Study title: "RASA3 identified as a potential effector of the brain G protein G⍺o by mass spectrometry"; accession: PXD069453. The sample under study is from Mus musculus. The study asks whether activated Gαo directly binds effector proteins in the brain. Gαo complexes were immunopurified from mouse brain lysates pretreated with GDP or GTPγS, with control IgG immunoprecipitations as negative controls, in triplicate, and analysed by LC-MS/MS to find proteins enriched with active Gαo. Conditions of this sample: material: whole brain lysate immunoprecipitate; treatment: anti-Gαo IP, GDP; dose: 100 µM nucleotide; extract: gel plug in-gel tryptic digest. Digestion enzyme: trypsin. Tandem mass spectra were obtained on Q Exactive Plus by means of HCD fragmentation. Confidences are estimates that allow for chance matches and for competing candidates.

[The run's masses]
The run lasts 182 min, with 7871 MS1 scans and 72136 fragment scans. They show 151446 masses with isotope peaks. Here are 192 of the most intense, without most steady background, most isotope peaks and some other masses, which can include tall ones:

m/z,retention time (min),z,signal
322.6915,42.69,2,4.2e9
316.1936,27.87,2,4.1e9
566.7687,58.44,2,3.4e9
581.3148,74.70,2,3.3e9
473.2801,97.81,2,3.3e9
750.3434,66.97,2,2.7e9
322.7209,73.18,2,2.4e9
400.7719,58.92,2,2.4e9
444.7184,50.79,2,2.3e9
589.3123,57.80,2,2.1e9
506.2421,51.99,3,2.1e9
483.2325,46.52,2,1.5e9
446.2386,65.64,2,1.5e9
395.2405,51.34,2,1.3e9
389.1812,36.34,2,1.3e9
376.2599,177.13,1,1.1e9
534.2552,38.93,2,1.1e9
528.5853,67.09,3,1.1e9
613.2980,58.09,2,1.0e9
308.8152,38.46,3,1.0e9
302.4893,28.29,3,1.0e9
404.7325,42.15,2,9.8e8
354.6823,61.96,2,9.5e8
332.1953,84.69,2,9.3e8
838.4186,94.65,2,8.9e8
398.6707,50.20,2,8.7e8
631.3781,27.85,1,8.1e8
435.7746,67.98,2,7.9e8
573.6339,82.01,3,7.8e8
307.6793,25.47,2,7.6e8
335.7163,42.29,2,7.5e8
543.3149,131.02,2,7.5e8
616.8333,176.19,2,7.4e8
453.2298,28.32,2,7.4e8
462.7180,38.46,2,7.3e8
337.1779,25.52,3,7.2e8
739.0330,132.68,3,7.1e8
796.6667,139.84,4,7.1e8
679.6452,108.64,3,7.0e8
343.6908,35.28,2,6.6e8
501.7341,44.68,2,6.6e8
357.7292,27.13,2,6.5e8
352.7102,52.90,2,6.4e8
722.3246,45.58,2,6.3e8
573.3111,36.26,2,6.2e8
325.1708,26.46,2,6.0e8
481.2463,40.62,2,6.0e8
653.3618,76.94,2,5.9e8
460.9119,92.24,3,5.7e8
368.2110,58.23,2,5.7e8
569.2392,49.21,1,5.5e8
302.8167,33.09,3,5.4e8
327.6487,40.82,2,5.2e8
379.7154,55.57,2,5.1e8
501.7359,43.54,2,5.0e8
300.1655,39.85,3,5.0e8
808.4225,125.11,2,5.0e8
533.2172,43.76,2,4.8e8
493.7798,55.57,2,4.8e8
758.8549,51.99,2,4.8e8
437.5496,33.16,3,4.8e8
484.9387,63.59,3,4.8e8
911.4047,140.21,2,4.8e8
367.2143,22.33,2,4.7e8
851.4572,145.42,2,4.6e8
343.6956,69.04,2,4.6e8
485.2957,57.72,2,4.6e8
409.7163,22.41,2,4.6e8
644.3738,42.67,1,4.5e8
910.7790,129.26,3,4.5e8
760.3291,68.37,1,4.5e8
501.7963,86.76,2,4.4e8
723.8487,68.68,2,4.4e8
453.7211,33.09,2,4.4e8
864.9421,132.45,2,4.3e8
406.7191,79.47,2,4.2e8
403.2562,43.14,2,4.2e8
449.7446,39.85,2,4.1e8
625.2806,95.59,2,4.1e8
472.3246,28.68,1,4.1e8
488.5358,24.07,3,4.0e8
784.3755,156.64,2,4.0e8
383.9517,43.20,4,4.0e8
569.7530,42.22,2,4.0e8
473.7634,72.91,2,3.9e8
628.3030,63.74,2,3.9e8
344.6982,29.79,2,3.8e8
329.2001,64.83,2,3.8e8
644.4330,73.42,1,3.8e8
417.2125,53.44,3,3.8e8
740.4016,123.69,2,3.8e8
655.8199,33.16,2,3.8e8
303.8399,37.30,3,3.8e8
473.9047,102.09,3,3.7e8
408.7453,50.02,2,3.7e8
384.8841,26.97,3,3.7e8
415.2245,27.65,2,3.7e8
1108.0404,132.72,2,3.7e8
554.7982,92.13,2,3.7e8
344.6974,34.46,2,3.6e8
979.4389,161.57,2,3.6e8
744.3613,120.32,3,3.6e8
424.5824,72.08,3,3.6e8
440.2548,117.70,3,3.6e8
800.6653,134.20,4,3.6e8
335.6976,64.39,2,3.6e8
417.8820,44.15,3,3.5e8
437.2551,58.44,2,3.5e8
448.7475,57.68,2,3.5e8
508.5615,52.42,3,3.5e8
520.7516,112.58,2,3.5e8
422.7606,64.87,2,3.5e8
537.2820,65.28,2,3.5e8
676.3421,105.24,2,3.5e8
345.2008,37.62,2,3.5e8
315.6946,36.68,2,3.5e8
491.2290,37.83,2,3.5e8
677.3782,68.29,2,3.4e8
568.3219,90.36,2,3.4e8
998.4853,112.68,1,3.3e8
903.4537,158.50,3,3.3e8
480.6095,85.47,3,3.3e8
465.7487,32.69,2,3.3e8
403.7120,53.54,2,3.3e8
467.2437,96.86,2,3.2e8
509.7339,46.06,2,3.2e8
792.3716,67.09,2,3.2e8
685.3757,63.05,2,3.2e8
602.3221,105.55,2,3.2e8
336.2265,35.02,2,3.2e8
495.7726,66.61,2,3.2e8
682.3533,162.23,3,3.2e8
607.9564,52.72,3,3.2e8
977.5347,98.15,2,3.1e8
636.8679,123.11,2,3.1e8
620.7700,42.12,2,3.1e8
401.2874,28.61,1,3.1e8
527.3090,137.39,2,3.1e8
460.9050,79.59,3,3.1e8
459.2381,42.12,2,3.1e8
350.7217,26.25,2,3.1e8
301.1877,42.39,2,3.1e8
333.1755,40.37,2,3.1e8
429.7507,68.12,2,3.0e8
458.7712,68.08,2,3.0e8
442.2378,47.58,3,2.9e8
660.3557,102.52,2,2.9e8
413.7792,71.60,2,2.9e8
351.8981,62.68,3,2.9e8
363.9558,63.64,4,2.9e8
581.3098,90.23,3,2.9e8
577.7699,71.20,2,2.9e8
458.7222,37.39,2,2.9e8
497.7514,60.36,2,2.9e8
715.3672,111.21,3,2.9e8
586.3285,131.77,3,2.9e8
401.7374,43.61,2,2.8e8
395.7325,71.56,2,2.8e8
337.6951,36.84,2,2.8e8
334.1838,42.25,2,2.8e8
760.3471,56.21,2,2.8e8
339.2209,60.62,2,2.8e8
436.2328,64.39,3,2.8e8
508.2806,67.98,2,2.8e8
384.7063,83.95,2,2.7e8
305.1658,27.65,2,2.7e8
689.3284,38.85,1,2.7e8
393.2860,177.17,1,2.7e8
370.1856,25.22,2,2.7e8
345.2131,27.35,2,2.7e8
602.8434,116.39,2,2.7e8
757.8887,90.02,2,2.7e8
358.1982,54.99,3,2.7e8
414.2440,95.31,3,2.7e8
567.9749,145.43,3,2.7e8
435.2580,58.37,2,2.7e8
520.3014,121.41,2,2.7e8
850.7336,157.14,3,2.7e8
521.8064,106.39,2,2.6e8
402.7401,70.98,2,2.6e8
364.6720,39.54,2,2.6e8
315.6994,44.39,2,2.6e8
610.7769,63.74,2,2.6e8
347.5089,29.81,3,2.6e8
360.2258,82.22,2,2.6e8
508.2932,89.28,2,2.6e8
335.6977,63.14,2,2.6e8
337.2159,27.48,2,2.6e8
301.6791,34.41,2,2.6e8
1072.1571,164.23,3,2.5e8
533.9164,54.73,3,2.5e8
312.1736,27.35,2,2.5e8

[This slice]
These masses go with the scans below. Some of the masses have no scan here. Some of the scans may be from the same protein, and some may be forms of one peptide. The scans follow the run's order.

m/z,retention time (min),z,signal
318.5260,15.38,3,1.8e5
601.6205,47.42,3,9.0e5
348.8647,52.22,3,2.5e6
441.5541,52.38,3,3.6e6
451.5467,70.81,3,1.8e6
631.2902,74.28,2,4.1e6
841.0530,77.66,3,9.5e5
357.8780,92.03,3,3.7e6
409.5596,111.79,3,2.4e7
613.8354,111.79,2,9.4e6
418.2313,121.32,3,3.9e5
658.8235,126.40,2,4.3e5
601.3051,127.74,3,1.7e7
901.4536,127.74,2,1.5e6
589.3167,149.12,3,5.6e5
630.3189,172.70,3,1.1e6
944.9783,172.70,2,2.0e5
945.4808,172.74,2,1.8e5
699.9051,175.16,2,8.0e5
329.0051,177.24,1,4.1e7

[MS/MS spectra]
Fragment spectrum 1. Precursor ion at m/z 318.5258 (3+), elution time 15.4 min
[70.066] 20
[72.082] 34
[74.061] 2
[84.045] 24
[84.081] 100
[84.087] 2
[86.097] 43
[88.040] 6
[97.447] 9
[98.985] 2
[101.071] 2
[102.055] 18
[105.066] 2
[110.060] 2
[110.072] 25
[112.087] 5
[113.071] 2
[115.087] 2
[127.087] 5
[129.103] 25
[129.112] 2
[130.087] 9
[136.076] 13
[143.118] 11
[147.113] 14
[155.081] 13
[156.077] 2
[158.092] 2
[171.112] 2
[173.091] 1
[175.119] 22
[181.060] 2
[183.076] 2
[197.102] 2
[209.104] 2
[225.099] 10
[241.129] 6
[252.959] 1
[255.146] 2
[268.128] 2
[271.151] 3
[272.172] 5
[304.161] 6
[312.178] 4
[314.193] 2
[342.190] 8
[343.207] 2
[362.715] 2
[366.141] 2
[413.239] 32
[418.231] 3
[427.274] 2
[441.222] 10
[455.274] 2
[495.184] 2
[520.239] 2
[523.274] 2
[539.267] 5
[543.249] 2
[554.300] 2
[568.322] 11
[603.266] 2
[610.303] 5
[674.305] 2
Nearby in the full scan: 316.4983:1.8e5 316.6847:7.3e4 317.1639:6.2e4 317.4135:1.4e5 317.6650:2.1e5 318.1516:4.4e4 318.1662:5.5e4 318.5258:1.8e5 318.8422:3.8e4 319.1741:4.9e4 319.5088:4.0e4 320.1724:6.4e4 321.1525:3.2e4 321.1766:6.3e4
Match: KTRPQAPR
Probability: 99%
Alternative assignments: none close
From: Endoplasmic reticulum junction formation protein lunapark (Lnpk, Q7TQ95)
Peaks accounted for: 70.066: Imm-P, 74.061: Imm-T, 84.045: Imm-Q-NH3, 84.081: Imm-K-NH3, 101.071: Imm-Q, 112.087: Imm-R-NH3, 158.092: y(1)-NH3+, 175.119: y(1)+, 255.146: y(2)-NH3+, 272.172: y(2)+, 343.207: y(3)+, 362.715: y(6)++, 413.239: y(7)++, 568.322: y(5)+

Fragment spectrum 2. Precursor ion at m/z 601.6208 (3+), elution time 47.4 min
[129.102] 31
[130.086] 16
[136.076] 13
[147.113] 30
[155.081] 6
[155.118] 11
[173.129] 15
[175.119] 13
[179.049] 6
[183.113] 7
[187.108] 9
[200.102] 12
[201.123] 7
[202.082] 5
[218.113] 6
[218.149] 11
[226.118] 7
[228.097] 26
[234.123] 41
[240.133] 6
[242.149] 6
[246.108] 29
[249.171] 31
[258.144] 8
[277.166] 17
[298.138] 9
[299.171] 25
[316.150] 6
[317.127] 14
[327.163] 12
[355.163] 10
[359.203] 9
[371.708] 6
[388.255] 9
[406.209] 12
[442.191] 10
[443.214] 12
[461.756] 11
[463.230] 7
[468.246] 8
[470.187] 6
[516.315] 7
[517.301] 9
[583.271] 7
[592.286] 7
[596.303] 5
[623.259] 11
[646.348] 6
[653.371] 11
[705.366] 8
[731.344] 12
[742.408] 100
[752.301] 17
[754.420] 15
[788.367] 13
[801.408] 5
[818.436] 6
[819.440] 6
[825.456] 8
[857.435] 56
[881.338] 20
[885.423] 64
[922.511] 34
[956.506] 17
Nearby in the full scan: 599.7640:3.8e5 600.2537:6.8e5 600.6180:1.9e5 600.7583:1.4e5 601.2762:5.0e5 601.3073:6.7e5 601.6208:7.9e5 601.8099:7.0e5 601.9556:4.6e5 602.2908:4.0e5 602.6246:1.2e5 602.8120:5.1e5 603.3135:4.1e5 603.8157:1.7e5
Match: (+26.02)-IHEGC(+57.02)EEPATHNALAK
Probability: 85%
Alternative assignments: none close
From: Clathrin heavy chain 1 (Cltc, Q68FD5)
Peaks accounted for: 129.102: y(1)-H2O+, 130.086: y(1)-NH3+, 147.113: y(1)+, 201.123: y(2)-NH3+, 218.149: y(2)+, 249.171: a(2)+, 277.166: b(2)+, 298.138: EPA internal, 299.171: NAL internal, 406.209: b(3)+, 461.756: y(9)++, 463.230: b(4)+, 516.315: y(5)+, 592.286: PATHNA internal, 623.259: b(5)+, 653.371: y(6)+, 752.301: b(6)+, 754.420: y(7)+, 825.456: y(8)+, 881.338: b(7)+, 922.511: y(9)+

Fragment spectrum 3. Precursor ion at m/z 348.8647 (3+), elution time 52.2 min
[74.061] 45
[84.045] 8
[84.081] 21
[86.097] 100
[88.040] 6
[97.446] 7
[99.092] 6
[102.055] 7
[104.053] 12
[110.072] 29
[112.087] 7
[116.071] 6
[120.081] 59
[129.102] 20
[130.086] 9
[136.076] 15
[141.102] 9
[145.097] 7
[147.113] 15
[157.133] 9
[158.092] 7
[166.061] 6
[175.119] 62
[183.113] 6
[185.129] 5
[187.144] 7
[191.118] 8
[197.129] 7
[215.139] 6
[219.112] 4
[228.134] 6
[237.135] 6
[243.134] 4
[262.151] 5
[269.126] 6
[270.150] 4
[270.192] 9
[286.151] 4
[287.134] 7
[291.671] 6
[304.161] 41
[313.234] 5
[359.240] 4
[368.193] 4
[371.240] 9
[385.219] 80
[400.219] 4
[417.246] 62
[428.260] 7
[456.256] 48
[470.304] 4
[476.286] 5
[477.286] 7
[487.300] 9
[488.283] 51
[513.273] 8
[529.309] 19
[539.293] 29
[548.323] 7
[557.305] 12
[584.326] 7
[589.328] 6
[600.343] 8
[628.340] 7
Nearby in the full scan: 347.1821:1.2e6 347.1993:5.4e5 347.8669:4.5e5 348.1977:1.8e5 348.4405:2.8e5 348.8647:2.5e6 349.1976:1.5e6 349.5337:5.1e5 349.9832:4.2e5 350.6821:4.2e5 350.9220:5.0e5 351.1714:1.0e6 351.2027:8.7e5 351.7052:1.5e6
Match: RLDATALER
Probability: 99%
Alternative assignments: none close
From: Rho guanine nucleotide exchange factor 11 (Arhgef11, Q68FM7)
Peaks accounted for: 74.061: Imm-T, 84.045: Imm-E-H2O, 86.097: Imm-L/I, 88.040: Imm-D, 102.055: Imm-E, 112.087: Imm-R-NH3, 157.133: AL-CO internal, 158.092: y(1)-NH3+, 175.119: y(1)+, 185.129: AL internal, 215.139: LE-CO internal, 243.134: LE internal, 270.150: b(5)-H2O++, 270.192: b(2)+, 286.151: y(2)-H2O+, 287.134: y(2)-NH3+, 304.161: y(2)+, 368.193: b(3)-NH3+, 385.219: b(3)+, 400.219: y(3)-NH3+, 417.246: y(3)+, 428.260: a(4)+, 456.256: b(4)+, 488.283: y(4)+, 529.309: a(5)+, 539.293: b(5)-H2O+, 557.305: b(5)+, 589.328: y(5)+, 600.343: a(6)+, 628.340: b(6)+

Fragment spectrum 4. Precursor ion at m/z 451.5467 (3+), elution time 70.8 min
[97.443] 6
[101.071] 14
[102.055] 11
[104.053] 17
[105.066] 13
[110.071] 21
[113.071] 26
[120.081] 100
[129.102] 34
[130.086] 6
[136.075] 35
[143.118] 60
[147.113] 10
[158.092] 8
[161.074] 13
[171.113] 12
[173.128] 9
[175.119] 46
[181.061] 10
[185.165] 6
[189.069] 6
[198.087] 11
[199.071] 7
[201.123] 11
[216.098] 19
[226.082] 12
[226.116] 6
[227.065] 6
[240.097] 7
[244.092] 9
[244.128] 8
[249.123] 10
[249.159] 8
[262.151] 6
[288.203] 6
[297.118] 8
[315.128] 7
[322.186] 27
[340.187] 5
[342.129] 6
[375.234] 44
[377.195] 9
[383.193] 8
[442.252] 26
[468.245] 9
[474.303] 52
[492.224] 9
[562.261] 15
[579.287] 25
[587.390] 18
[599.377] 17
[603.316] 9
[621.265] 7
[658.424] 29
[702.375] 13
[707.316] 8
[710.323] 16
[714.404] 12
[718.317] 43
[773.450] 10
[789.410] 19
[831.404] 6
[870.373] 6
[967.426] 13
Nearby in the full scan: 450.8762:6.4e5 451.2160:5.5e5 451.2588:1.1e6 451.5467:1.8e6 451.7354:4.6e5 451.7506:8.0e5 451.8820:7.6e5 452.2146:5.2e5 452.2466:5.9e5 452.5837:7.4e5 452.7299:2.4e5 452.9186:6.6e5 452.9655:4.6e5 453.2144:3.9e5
Match: GISQEQMQEFR
Probability: 99%
Alternative assignments: none close
From: Alpha-actinin-4 (Actn4, P57780)
Peaks accounted for: 101.071: Imm-Q, 102.055: Imm-E, 104.053: Imm-M, 120.081: Imm-F, 143.118: a(2)+, 158.092: y(1)-NH3+, 171.113: b(2)+, 175.119: y(1)+, 226.116: y(3)++, 322.186: y(2)+, 562.261: y(4)-NH3+, 579.287: y(4)+, 710.323: y(5)+, 967.426: y(7)+

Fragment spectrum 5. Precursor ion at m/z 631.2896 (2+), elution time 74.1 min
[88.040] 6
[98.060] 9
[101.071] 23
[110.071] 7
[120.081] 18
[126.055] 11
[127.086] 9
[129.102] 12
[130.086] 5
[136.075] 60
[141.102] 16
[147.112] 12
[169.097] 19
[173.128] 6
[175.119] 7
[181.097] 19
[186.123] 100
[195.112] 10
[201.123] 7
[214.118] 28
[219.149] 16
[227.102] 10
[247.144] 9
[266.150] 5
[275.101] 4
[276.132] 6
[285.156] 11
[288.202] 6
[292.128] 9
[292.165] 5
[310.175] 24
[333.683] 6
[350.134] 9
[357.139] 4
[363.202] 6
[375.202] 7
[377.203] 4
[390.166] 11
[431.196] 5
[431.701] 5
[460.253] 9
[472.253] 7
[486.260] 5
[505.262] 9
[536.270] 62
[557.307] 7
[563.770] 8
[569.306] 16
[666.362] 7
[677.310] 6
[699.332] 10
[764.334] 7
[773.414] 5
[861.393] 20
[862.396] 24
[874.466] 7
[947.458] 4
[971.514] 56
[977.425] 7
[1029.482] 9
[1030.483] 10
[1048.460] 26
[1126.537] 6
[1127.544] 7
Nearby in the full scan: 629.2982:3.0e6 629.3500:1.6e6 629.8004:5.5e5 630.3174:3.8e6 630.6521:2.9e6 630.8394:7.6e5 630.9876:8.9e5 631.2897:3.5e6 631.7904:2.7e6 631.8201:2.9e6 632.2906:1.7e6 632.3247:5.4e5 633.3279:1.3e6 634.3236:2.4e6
Match: NVADYYPEYK
Probability: 99%
Alternative assignments: none close
From: V-type proton ATPase subunit d 1 (Atp6v0d1, P51863)
Peaks accounted for: 88.040: Imm-D, 129.102: y(1)-H2O+, 130.086: y(1)-NH3+, 136.075: Imm-Y, 147.112: y(1)+, 186.123: a(2)+, 214.118: b(2)+, 227.102: PE internal, 285.156: b(3)+, 292.165: y(2)-H2O+, 310.175: y(2)+, 350.134: ADY internal, 390.166: YPE internal, 431.701: y(6)++, 536.270: y(4)+, 699.332: y(5)+, 862.396: y(6)+, 977.425: y(7)+, 1048.460: y(8)+

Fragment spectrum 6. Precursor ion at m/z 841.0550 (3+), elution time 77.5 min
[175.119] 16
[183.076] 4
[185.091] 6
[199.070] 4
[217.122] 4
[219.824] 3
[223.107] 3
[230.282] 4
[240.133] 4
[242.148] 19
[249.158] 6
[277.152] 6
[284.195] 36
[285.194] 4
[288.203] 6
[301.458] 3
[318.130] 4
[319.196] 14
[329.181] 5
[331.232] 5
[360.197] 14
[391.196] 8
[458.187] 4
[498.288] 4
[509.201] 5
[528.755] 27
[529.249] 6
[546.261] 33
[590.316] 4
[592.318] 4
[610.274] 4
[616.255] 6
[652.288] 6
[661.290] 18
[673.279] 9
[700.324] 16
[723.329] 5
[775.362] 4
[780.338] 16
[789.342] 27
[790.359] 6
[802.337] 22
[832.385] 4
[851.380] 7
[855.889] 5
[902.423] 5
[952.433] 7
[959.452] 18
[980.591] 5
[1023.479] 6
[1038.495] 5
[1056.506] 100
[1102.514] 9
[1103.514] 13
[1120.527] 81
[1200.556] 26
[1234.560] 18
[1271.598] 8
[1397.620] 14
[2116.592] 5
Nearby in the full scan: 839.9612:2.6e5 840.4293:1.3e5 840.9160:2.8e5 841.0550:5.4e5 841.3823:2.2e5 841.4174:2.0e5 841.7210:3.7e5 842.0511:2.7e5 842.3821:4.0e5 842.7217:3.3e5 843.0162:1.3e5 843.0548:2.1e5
Match: LQSTEFSPSGSEAGSPGLQN(+0.98)GEGQR
Probability: 99%
Alternative assignments: none close
From: Dematin (Dmtn, Q9WV69)
Peaks accounted for: 175.119: y(1)+, 185.091: SP internal, 242.148: b(2)+, 318.130: STE internal, 329.181: b(3)+, 360.197: y(3)+, 458.187: PSGSE internal, 528.755: y(10)++, 546.261: y(5)+, 661.290: y(6)+, 775.362: b(7)-H2O+, 789.342: y(7)+, 855.889: y(18)-H2O++, 902.423: y(8)+, 959.452: y(9)+, 1038.495: y(10)-H2O+, 1056.506: y(10)+, 1200.556: y(12)+, 1271.598: y(13)+

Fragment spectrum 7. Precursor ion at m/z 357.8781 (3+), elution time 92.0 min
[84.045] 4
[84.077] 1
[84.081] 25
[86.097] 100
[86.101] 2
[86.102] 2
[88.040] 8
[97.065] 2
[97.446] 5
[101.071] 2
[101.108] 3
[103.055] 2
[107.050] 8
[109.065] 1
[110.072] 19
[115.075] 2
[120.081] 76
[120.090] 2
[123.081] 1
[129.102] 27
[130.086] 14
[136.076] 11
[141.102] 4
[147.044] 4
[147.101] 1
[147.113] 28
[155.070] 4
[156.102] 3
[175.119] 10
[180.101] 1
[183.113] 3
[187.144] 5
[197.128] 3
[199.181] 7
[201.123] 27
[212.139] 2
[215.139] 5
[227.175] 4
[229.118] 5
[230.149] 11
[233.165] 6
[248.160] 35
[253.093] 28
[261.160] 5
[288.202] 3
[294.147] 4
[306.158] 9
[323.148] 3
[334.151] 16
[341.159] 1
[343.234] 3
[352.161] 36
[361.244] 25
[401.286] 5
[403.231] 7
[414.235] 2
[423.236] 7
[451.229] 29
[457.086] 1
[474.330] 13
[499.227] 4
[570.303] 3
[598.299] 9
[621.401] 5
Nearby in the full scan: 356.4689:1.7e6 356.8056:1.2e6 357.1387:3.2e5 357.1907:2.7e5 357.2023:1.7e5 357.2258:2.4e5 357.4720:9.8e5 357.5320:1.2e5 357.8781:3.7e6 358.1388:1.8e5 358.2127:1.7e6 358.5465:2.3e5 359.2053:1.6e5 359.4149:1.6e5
Match: HDVVFLITK
Probability: 99%
Alternative assignments: none close
From: Clathrin heavy chain 1 (Cltc, Q68FD5)
Peaks accounted for: 84.081: Imm-K-NH3, 86.097: Imm-L/I, 88.040: Imm-D, 101.108: Imm-K, 110.072: Imm-H, 120.081: Imm-F, 129.102: y(1)-H2O+, 130.086: y(1)-NH3+, 147.113: y(1)+, 187.144: IT-CO internal, 197.128: IT-H2O internal, 199.181: LI-CO internal, 215.139: IT internal, 227.175: LI internal, 230.149: y(2)-H2O+, 233.165: FL-CO internal, 248.160: y(2)+, 253.093: b(2)+, 261.160: FL internal, 334.151: b(3)-H2O+, 343.234: y(3)-H2O+, 352.161: b(3)+, 361.244: y(3)+, 423.236: a(4)+, 451.229: b(4)+, 474.330: y(4)+, 570.303: a(5)+, 598.299: b(5)+, 621.401: y(5)+

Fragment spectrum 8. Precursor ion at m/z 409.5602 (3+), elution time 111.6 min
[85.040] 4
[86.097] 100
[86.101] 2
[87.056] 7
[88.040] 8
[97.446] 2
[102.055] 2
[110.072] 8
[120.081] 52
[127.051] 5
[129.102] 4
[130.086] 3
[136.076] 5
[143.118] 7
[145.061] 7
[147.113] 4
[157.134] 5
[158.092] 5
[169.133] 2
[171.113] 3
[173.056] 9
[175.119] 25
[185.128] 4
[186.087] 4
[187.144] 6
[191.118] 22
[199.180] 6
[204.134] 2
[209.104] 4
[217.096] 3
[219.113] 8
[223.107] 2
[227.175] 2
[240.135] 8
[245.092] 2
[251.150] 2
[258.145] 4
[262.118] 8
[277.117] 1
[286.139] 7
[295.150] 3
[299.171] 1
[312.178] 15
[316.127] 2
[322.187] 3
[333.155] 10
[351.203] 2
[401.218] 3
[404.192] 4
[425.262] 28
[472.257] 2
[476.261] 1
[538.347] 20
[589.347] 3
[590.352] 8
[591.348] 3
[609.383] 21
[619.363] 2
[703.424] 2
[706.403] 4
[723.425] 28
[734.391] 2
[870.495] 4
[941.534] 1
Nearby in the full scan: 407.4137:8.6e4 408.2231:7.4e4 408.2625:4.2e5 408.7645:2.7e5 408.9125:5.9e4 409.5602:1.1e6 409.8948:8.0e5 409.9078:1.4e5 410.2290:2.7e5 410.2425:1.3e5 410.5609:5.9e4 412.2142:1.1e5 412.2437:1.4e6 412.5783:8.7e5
Match: DGLAFNALIHR
Probability: 99%
Alternative assignments: none close
From: Alpha-actinin-4 (Actn4, P57780)
Peaks accounted for: 86.097: Imm-L/I, 87.056: Imm-N, 88.040: a(1)+, 110.072: Imm-H, 120.081: Imm-F, 143.118: GL-CO internal, 145.061: a(2)+, 157.134: LA-CO internal, 158.092: y(1)-NH3+, 171.113: GL internal, 173.056: b(2)+, 175.119: y(1)+, 185.128: LA internal, 186.087: NA internal, 191.118: AF-CO internal, 199.180: LI-CO internal, 219.113: AF internal, 227.175: LI internal, 251.150: IH internal, 258.145: a(3)+, 262.118: FN internal, 286.139: b(3)+, 295.150: y(2)-NH3+, 299.171: NAL internal, 312.178: y(2)+, 333.155: AFN internal, 404.192: AFNA internal, 425.262: y(3)+, 538.347: y(4)+, 609.383: y(5)+, 706.403: y(6)-NH3+, 723.425: y(6)+, 870.495: y(7)+, 941.534: y(8)+

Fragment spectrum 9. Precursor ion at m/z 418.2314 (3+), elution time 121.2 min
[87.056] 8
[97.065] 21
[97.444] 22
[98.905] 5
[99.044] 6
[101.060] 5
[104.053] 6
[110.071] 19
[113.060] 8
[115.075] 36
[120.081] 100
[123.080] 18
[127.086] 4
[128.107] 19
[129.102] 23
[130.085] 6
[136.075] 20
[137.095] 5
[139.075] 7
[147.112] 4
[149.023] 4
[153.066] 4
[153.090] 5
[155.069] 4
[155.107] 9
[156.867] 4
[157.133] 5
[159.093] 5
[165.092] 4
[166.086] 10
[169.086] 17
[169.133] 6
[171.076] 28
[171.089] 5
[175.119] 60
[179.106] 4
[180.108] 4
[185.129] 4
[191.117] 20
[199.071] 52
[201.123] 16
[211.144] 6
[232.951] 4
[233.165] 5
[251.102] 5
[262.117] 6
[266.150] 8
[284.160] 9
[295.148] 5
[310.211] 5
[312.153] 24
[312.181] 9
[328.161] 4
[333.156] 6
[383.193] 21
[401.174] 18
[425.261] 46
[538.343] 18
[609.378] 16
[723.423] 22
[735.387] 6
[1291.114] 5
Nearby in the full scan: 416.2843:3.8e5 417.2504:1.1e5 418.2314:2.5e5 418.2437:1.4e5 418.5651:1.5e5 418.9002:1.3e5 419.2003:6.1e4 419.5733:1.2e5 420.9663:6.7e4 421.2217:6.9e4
Against scan 8, this peptide measures about 26.01 Da heavier. Shared peaks include that scan's y(1)+, y(2)+, y(3)+, y(4)+, y(5)+ and y(6)+. Moved by the same mass: that scan's b(2)+ to 199.071, b(3)+ to 312.153.
Match: (+26.02)-DGLAFNALIHR
Probability: 85%
Alternative assignments: none close
From: Alpha-actinin-4 (Actn4, P57780)
Peaks accounted for: 87.056: Imm-N, 110.071: Imm-H, 120.081: Imm-F, 157.133: LA-CO internal, 171.076: a(2)+, 175.119: y(1)+, 185.129: LA internal, 199.071: b(2)+, 262.117: FN internal, 284.160: a(3)+, 295.148: y(2)-NH3+, 312.153: b(3)+, 312.181: y(2)+, 333.156: AFN internal, 383.193: b(4)+, 425.261: y(3)+, 538.343: y(4)+, 609.378: y(5)+, 723.423: y(6)+

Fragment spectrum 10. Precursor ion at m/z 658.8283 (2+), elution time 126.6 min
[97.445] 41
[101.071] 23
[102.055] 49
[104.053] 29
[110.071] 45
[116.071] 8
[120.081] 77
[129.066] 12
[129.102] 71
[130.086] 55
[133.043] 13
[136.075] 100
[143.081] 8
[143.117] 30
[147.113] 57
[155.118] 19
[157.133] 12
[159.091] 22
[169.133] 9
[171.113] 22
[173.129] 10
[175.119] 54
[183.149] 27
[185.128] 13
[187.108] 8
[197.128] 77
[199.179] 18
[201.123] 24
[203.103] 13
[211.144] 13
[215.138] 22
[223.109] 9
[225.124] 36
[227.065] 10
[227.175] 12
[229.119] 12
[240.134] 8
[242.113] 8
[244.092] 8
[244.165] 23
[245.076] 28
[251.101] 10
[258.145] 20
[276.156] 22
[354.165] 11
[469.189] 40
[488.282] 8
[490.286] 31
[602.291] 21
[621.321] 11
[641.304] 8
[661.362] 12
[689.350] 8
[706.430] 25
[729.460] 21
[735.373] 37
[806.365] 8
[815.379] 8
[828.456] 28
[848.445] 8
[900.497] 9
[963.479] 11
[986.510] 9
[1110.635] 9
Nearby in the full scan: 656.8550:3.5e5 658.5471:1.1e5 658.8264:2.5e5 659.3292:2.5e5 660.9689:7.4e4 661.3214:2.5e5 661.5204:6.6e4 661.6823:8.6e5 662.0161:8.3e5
Match: (-17.03)-QIEDLNMTLEK
Probability: 90%
Alternative assignments: none close
From: Cytospin-A (Specc1l, Q2KN98)
Peaks accounted for: 101.071: Imm-Q, 102.055: Imm-E, 104.053: Imm-M, 129.102: y(1)-H2O+, 130.086: y(1)-NH3+, 147.113: y(1)+, 197.128: a(2)+, 225.124: b(2)+, 258.145: y(2)-H2O+, 276.156: y(2)+, 354.165: b(3)+, 469.189: b(4)+, 490.286: y(4)+, 621.321: y(5)+, 735.373: y(6)+, 848.445: y(7)+, 963.479: y(8)+

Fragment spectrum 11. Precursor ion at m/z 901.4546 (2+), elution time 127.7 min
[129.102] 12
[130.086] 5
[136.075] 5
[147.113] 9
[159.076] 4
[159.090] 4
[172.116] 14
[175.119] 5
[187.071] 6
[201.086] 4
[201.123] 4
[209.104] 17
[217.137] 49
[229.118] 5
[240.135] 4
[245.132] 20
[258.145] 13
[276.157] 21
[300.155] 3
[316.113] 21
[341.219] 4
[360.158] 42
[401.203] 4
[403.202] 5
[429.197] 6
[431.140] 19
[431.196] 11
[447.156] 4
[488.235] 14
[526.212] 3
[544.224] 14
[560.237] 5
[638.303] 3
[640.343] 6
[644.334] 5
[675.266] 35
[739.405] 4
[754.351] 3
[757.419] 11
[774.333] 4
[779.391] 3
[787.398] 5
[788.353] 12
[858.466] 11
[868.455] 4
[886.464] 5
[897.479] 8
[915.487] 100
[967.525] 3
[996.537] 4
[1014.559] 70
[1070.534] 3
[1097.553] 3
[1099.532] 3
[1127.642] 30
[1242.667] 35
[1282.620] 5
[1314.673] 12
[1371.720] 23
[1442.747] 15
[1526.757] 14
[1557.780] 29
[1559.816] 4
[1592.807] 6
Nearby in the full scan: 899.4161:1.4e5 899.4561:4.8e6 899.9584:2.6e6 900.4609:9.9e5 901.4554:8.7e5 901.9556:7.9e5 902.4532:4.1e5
Match: MLDAEDIVGTLRPDEK
Probability: 99%
Alternative assignments: none close
From: a variant or close relative of Alpha-actinin-4 (Actn4, P57780)
Peaks accounted for: 129.102: y(1)-H2O+, 130.086: y(1)-NH3+, 147.113: y(1)+, 159.076: GT internal, 187.071: DA internal, 201.086: AE internal, 201.123: LD-CO internal, 217.137: a(2)+, 229.118: LD internal, 245.132: b(2)+, 258.145: y(2)-H2O+, 276.157: y(2)+, 300.155: LDA internal, 316.113: DAE internal, 360.158: b(3)+, 403.202: a(4)+, 429.197: LDAE internal, 431.140: DAED internal, 431.196: b(4)+, 488.235: y(4)+, 560.237: b(5)+, 644.334: y(5)+, 675.266: b(6)+, 739.405: y(6)-H2O+, 757.419: y(6)+, 779.391: y(14)++, 788.353: b(7)+, 858.466: y(7)+, 897.479: y(8)-H2O+, 915.487: y(8)+, 996.537: y(9)-H2O+, 1014.559: y(9)+, 1127.642: y(10)+, 1242.667: y(11)+, 1314.673: b(12)+, 1371.720: y(12)+, 1442.747: y(13)+, 1526.757: b(14)+, 1557.780: y(14)+

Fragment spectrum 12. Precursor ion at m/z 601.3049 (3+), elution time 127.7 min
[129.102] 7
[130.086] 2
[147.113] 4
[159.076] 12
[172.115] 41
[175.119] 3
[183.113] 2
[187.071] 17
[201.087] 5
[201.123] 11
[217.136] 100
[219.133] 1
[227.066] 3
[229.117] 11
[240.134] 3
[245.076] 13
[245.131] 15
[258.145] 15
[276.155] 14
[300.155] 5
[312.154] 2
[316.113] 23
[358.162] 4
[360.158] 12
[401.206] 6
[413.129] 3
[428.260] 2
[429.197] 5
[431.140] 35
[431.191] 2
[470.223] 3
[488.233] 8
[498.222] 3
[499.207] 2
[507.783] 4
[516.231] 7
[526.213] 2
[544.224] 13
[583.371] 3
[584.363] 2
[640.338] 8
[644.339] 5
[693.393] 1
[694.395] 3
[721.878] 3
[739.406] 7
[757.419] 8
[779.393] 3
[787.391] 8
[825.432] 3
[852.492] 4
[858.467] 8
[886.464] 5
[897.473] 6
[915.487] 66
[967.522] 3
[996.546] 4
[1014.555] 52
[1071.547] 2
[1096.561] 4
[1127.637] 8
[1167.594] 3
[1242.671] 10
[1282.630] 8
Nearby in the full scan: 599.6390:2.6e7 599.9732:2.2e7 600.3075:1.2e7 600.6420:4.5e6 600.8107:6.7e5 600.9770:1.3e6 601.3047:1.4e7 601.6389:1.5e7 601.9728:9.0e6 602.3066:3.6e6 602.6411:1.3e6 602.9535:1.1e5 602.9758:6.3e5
The same neutral mass as scan 11, at another charge and at about the same time. The peaks in common include that scan's y(5)+, y(6)+, y(7)+, y(8)+, y(9)+, y(10)+, y(11)+ and y(14)++.
Match: MLDAEDIVGTLRPDEK
Probability: 99%
Alternative assignments: none close
From: a variant or close relative of Alpha-actinin-4 (Actn4, P57780)
Peaks accounted for: 129.102: y(1)-H2O+, 130.086: y(1)-NH3+, 147.113: y(1)+, 159.076: GT internal, 187.071: DA internal, 201.087: AE internal, 201.123: LD-CO internal, 217.136: a(2)+, 227.066: ED-H2O internal, 229.117: LD internal, 245.076: ED internal, 245.131: b(2)+, 258.145: y(2)-H2O+, 276.155: y(2)+, 300.155: LDA internal, 316.113: DAE internal, 358.162: EDI internal, 360.158: b(3)+, 428.260: GTLR internal, 429.197: LDAE internal, 431.140: DAED internal, 431.191: b(4)+, 470.223: y(4)-H2O+, 488.233: y(4)+, 507.783: y(9)++, 644.339: y(5)+, 721.878: y(13)++, 739.406: y(6)-H2O+, 757.419: y(6)+, 779.393: y(14)++, 858.467: y(7)+, 897.473: y(8)-H2O+, 915.487: y(8)+, 996.546: y(9)-H2O+, 1014.555: y(9)+, 1127.637: y(10)+, 1242.671: y(11)+

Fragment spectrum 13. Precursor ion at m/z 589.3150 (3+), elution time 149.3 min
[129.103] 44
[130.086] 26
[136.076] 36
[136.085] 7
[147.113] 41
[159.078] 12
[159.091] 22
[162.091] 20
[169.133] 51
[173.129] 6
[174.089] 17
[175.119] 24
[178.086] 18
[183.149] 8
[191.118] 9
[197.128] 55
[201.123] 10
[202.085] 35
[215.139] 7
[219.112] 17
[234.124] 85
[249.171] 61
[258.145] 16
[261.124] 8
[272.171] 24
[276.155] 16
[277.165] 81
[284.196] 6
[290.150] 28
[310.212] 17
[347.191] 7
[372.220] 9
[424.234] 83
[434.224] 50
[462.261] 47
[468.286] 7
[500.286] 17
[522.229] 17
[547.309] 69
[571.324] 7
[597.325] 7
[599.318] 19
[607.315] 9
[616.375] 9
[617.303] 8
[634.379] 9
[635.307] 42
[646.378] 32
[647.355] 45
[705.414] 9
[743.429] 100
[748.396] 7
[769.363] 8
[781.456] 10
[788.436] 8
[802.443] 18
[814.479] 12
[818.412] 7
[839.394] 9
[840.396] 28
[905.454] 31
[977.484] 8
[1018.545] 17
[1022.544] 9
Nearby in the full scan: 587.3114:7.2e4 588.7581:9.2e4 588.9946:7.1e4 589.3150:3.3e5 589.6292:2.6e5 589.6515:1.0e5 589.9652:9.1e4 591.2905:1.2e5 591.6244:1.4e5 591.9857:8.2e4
Match: (+42.01)-LHDNLIISDLENTVK
Probability: 35%
Alternative assignments: none close
From: Cytospin-A (Specc1l, Q2KN98), if the peptide is right
Peaks accounted for: 129.103: y(1)-H2O+, 130.086: y(1)-NH3+, 147.113: y(1)+, 522.229: b(4)+, 607.315: a(5)+, 617.303: b(5)-H2O+, 635.307: b(5)+, 748.396: b(6)+, 818.412: y(7)+, 905.454: y(8)+, 1018.545: y(9)+

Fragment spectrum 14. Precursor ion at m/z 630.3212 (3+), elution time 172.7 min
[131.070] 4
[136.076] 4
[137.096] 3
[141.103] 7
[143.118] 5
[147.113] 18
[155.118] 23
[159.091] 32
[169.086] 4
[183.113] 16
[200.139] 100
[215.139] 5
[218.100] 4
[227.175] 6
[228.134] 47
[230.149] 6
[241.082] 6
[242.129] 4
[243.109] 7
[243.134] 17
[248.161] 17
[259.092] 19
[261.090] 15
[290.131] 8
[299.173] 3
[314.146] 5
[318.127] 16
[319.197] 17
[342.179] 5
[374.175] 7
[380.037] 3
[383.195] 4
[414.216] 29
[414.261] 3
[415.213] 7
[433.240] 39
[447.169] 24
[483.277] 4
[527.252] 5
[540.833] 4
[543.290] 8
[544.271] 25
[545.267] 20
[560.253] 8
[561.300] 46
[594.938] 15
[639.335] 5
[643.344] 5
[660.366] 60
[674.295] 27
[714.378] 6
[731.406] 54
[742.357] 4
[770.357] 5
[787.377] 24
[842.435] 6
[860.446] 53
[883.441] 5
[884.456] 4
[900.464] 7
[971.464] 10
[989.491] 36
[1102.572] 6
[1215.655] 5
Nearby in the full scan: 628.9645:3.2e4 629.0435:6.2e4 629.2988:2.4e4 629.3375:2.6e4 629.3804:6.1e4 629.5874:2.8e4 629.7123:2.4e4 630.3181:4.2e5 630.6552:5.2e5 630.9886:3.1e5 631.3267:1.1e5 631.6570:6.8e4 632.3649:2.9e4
Match: NIWMELLEEAVQNATK
Probability: 99%
Alternative assignments: none close
From: Rho guanine nucleotide exchange factor 11 (Arhgef11, Q68FM7)
Peaks accounted for: 147.113: y(1)+, 159.091: Imm-W, 200.139: a(2)+, 215.139: EL-CO internal, 227.175: LL internal, 228.134: b(2)+, 230.149: y(2)-H2O+, 241.082: EE-H2O internal, 243.109: QN internal, 243.134: EL internal, 248.161: y(2)+, 259.092: EE internal, 261.090: ME internal, 290.131: WM-CO internal, 299.173: AVQ internal, 314.146: QNA internal, 318.127: WM internal, 319.197: y(3)+, 342.179: VQN internal, 374.175: MEL internal, 414.216: b(3)+, 433.240: y(4)+, 447.169: WME internal, 543.290: y(5)-H2O+, 544.271: y(5)-NH3+, 560.253: IWME internal, 561.300: y(5)+, 643.344: y(6)-NH3+, 660.366: y(6)+, 674.295: b(5)+, 714.378: y(7)-NH3+, 731.406: y(7)+, 770.357: b(6)-NH3+, 787.377: b(6)+, 842.435: y(8)-H2O+, 860.446: y(8)+, 883.441: b(7)-NH3+, 900.464: b(7)+, 989.491: y(9)+, 1102.572: y(10)+, 1215.655: y(11)+

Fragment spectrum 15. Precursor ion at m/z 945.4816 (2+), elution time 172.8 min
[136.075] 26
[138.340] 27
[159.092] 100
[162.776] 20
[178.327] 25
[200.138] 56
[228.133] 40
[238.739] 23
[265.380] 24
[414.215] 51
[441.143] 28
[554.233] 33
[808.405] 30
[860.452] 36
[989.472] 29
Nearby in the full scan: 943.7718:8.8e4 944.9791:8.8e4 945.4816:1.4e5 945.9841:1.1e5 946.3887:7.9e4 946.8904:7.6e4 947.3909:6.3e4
Match: NIWMELLEEAVQNATK at M+1
Probability: 80%
Alternative assignments: none close
From: Rho guanine nucleotide exchange factor 11 (Arhgef11, Q68FM7), if the peptide is right
Peaks accounted for: 159.092: Imm-W, 200.138: a(2)+, 228.133: b(2)+, 414.215: b(3)+, 860.452: y(8)+, 989.472: y(9)+

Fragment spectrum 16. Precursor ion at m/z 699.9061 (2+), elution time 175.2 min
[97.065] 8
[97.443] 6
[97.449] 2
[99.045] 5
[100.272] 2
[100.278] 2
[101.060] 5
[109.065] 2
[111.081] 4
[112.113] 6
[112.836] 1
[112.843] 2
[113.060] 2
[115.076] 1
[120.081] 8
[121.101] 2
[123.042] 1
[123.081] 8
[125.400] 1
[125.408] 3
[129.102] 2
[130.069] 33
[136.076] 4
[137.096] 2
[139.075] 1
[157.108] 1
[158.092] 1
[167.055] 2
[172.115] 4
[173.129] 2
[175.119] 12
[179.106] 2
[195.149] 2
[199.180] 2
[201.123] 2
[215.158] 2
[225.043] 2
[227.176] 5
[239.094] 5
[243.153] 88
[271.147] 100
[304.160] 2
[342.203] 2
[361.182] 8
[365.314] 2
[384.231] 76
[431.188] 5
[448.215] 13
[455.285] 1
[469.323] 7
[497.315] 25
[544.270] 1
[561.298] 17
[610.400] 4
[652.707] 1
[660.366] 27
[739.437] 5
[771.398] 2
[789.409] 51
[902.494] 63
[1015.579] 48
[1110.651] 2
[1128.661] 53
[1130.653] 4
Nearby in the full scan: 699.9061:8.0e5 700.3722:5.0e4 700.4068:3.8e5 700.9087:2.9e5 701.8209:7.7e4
Match: (+26.02)-LMLLLEVISGER
Probability: 85%
Alternative assignments: none close
From: Alpha-actinin-4 (Actn4, P57780) (or a close relative)
Peaks accounted for: 112.113: a(1)+, 157.108: y(1)-H2O+, 158.092: y(1)-NH3+, 173.129: IS-CO internal, 175.119: y(1)+, 199.180: LL-CO internal, 201.123: IS internal, 227.176: LL internal, 243.153: a(2)+, 271.147: b(2)+, 304.160: y(2)+, 342.203: LEV internal, 361.182: y(3)+, 384.231: b(3)+, 431.188: y(4)-NH3+, 448.215: y(4)+, 455.285: LLEV internal, 469.323: a(4)+, 497.315: b(4)+, 544.270: y(5)-NH3+, 561.298: y(5)+, 610.400: b(5)+, 660.366: y(6)+, 739.437: b(6)+, 771.398: y(7)-H2O+, 789.409: y(7)+, 902.494: y(8)+, 1015.579: y(9)+, 1110.651: y(10)-H2O+, 1128.661: y(10)+

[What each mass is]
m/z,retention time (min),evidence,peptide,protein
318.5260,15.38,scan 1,KTRPQAPR,Lnpk
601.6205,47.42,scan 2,(+26.02)-IHEGC(+57.02)EEPATHNALAK,Cltc
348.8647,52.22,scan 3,RLDATALER,Arhgef11
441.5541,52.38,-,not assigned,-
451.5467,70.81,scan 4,GISQEQMQEFR,Actn4
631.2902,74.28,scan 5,NVADYYPEYK,Atp6v0d1
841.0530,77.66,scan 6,LQSTEFSPSGSEAGSPGLQN(+0.98)GEGQR,Dmtn
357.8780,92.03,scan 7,HDVVFLITK,Cltc
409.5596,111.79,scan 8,DGLAFNALIHR,Actn4
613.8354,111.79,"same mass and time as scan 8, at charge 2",DGLAFNALIHR,Actn4
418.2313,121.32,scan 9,(+26.02)-DGLAFNALIHR,Actn4
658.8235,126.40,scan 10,(-17.03)-QIEDLNMTLEK,Specc1l
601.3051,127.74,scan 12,MLDAEDIVGTLRPDEK,a variant or close relative of Actn4
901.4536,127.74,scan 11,MLDAEDIVGTLRPDEK,a variant or close relative of Actn4
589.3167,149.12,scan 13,(+42.01)-LHDNLIISDLENTVK (only a guess),"Specc1l, if the peptide is right"
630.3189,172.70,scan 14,NIWMELLEEAVQNATK,Arhgef11
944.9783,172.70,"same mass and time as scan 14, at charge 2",NIWMELLEEAVQNATK,Arhgef11
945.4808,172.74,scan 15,NIWMELLEEAVQNATK at M+1 (uncertain),"Arhgef11, if the peptide is right"
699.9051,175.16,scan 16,(+26.02)-LMLLLEVISGER,Actn4 (or a close relative)
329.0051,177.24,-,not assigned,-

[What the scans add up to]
- Scans 2 and 7: 2 peptides of Clathrin heavy chain 1 (Cltc, Q68FD5). These scans cover residues 270-278 and 866-881 of its 1675 residues.
- Scans 3 and 14: 2 peptides of Rho guanine nucleotide exchange factor 11 (Arhgef11, Q68FM7). These scans cover residues 969-977 and 1098-1113 of its 1552 residues. Scan 15 may belong here too.
- Scans 4, 8, 9, 11, 12 and 16: 4 peptides of Alpha-actinin-4 (Actn4, P57780) or of its close relatives.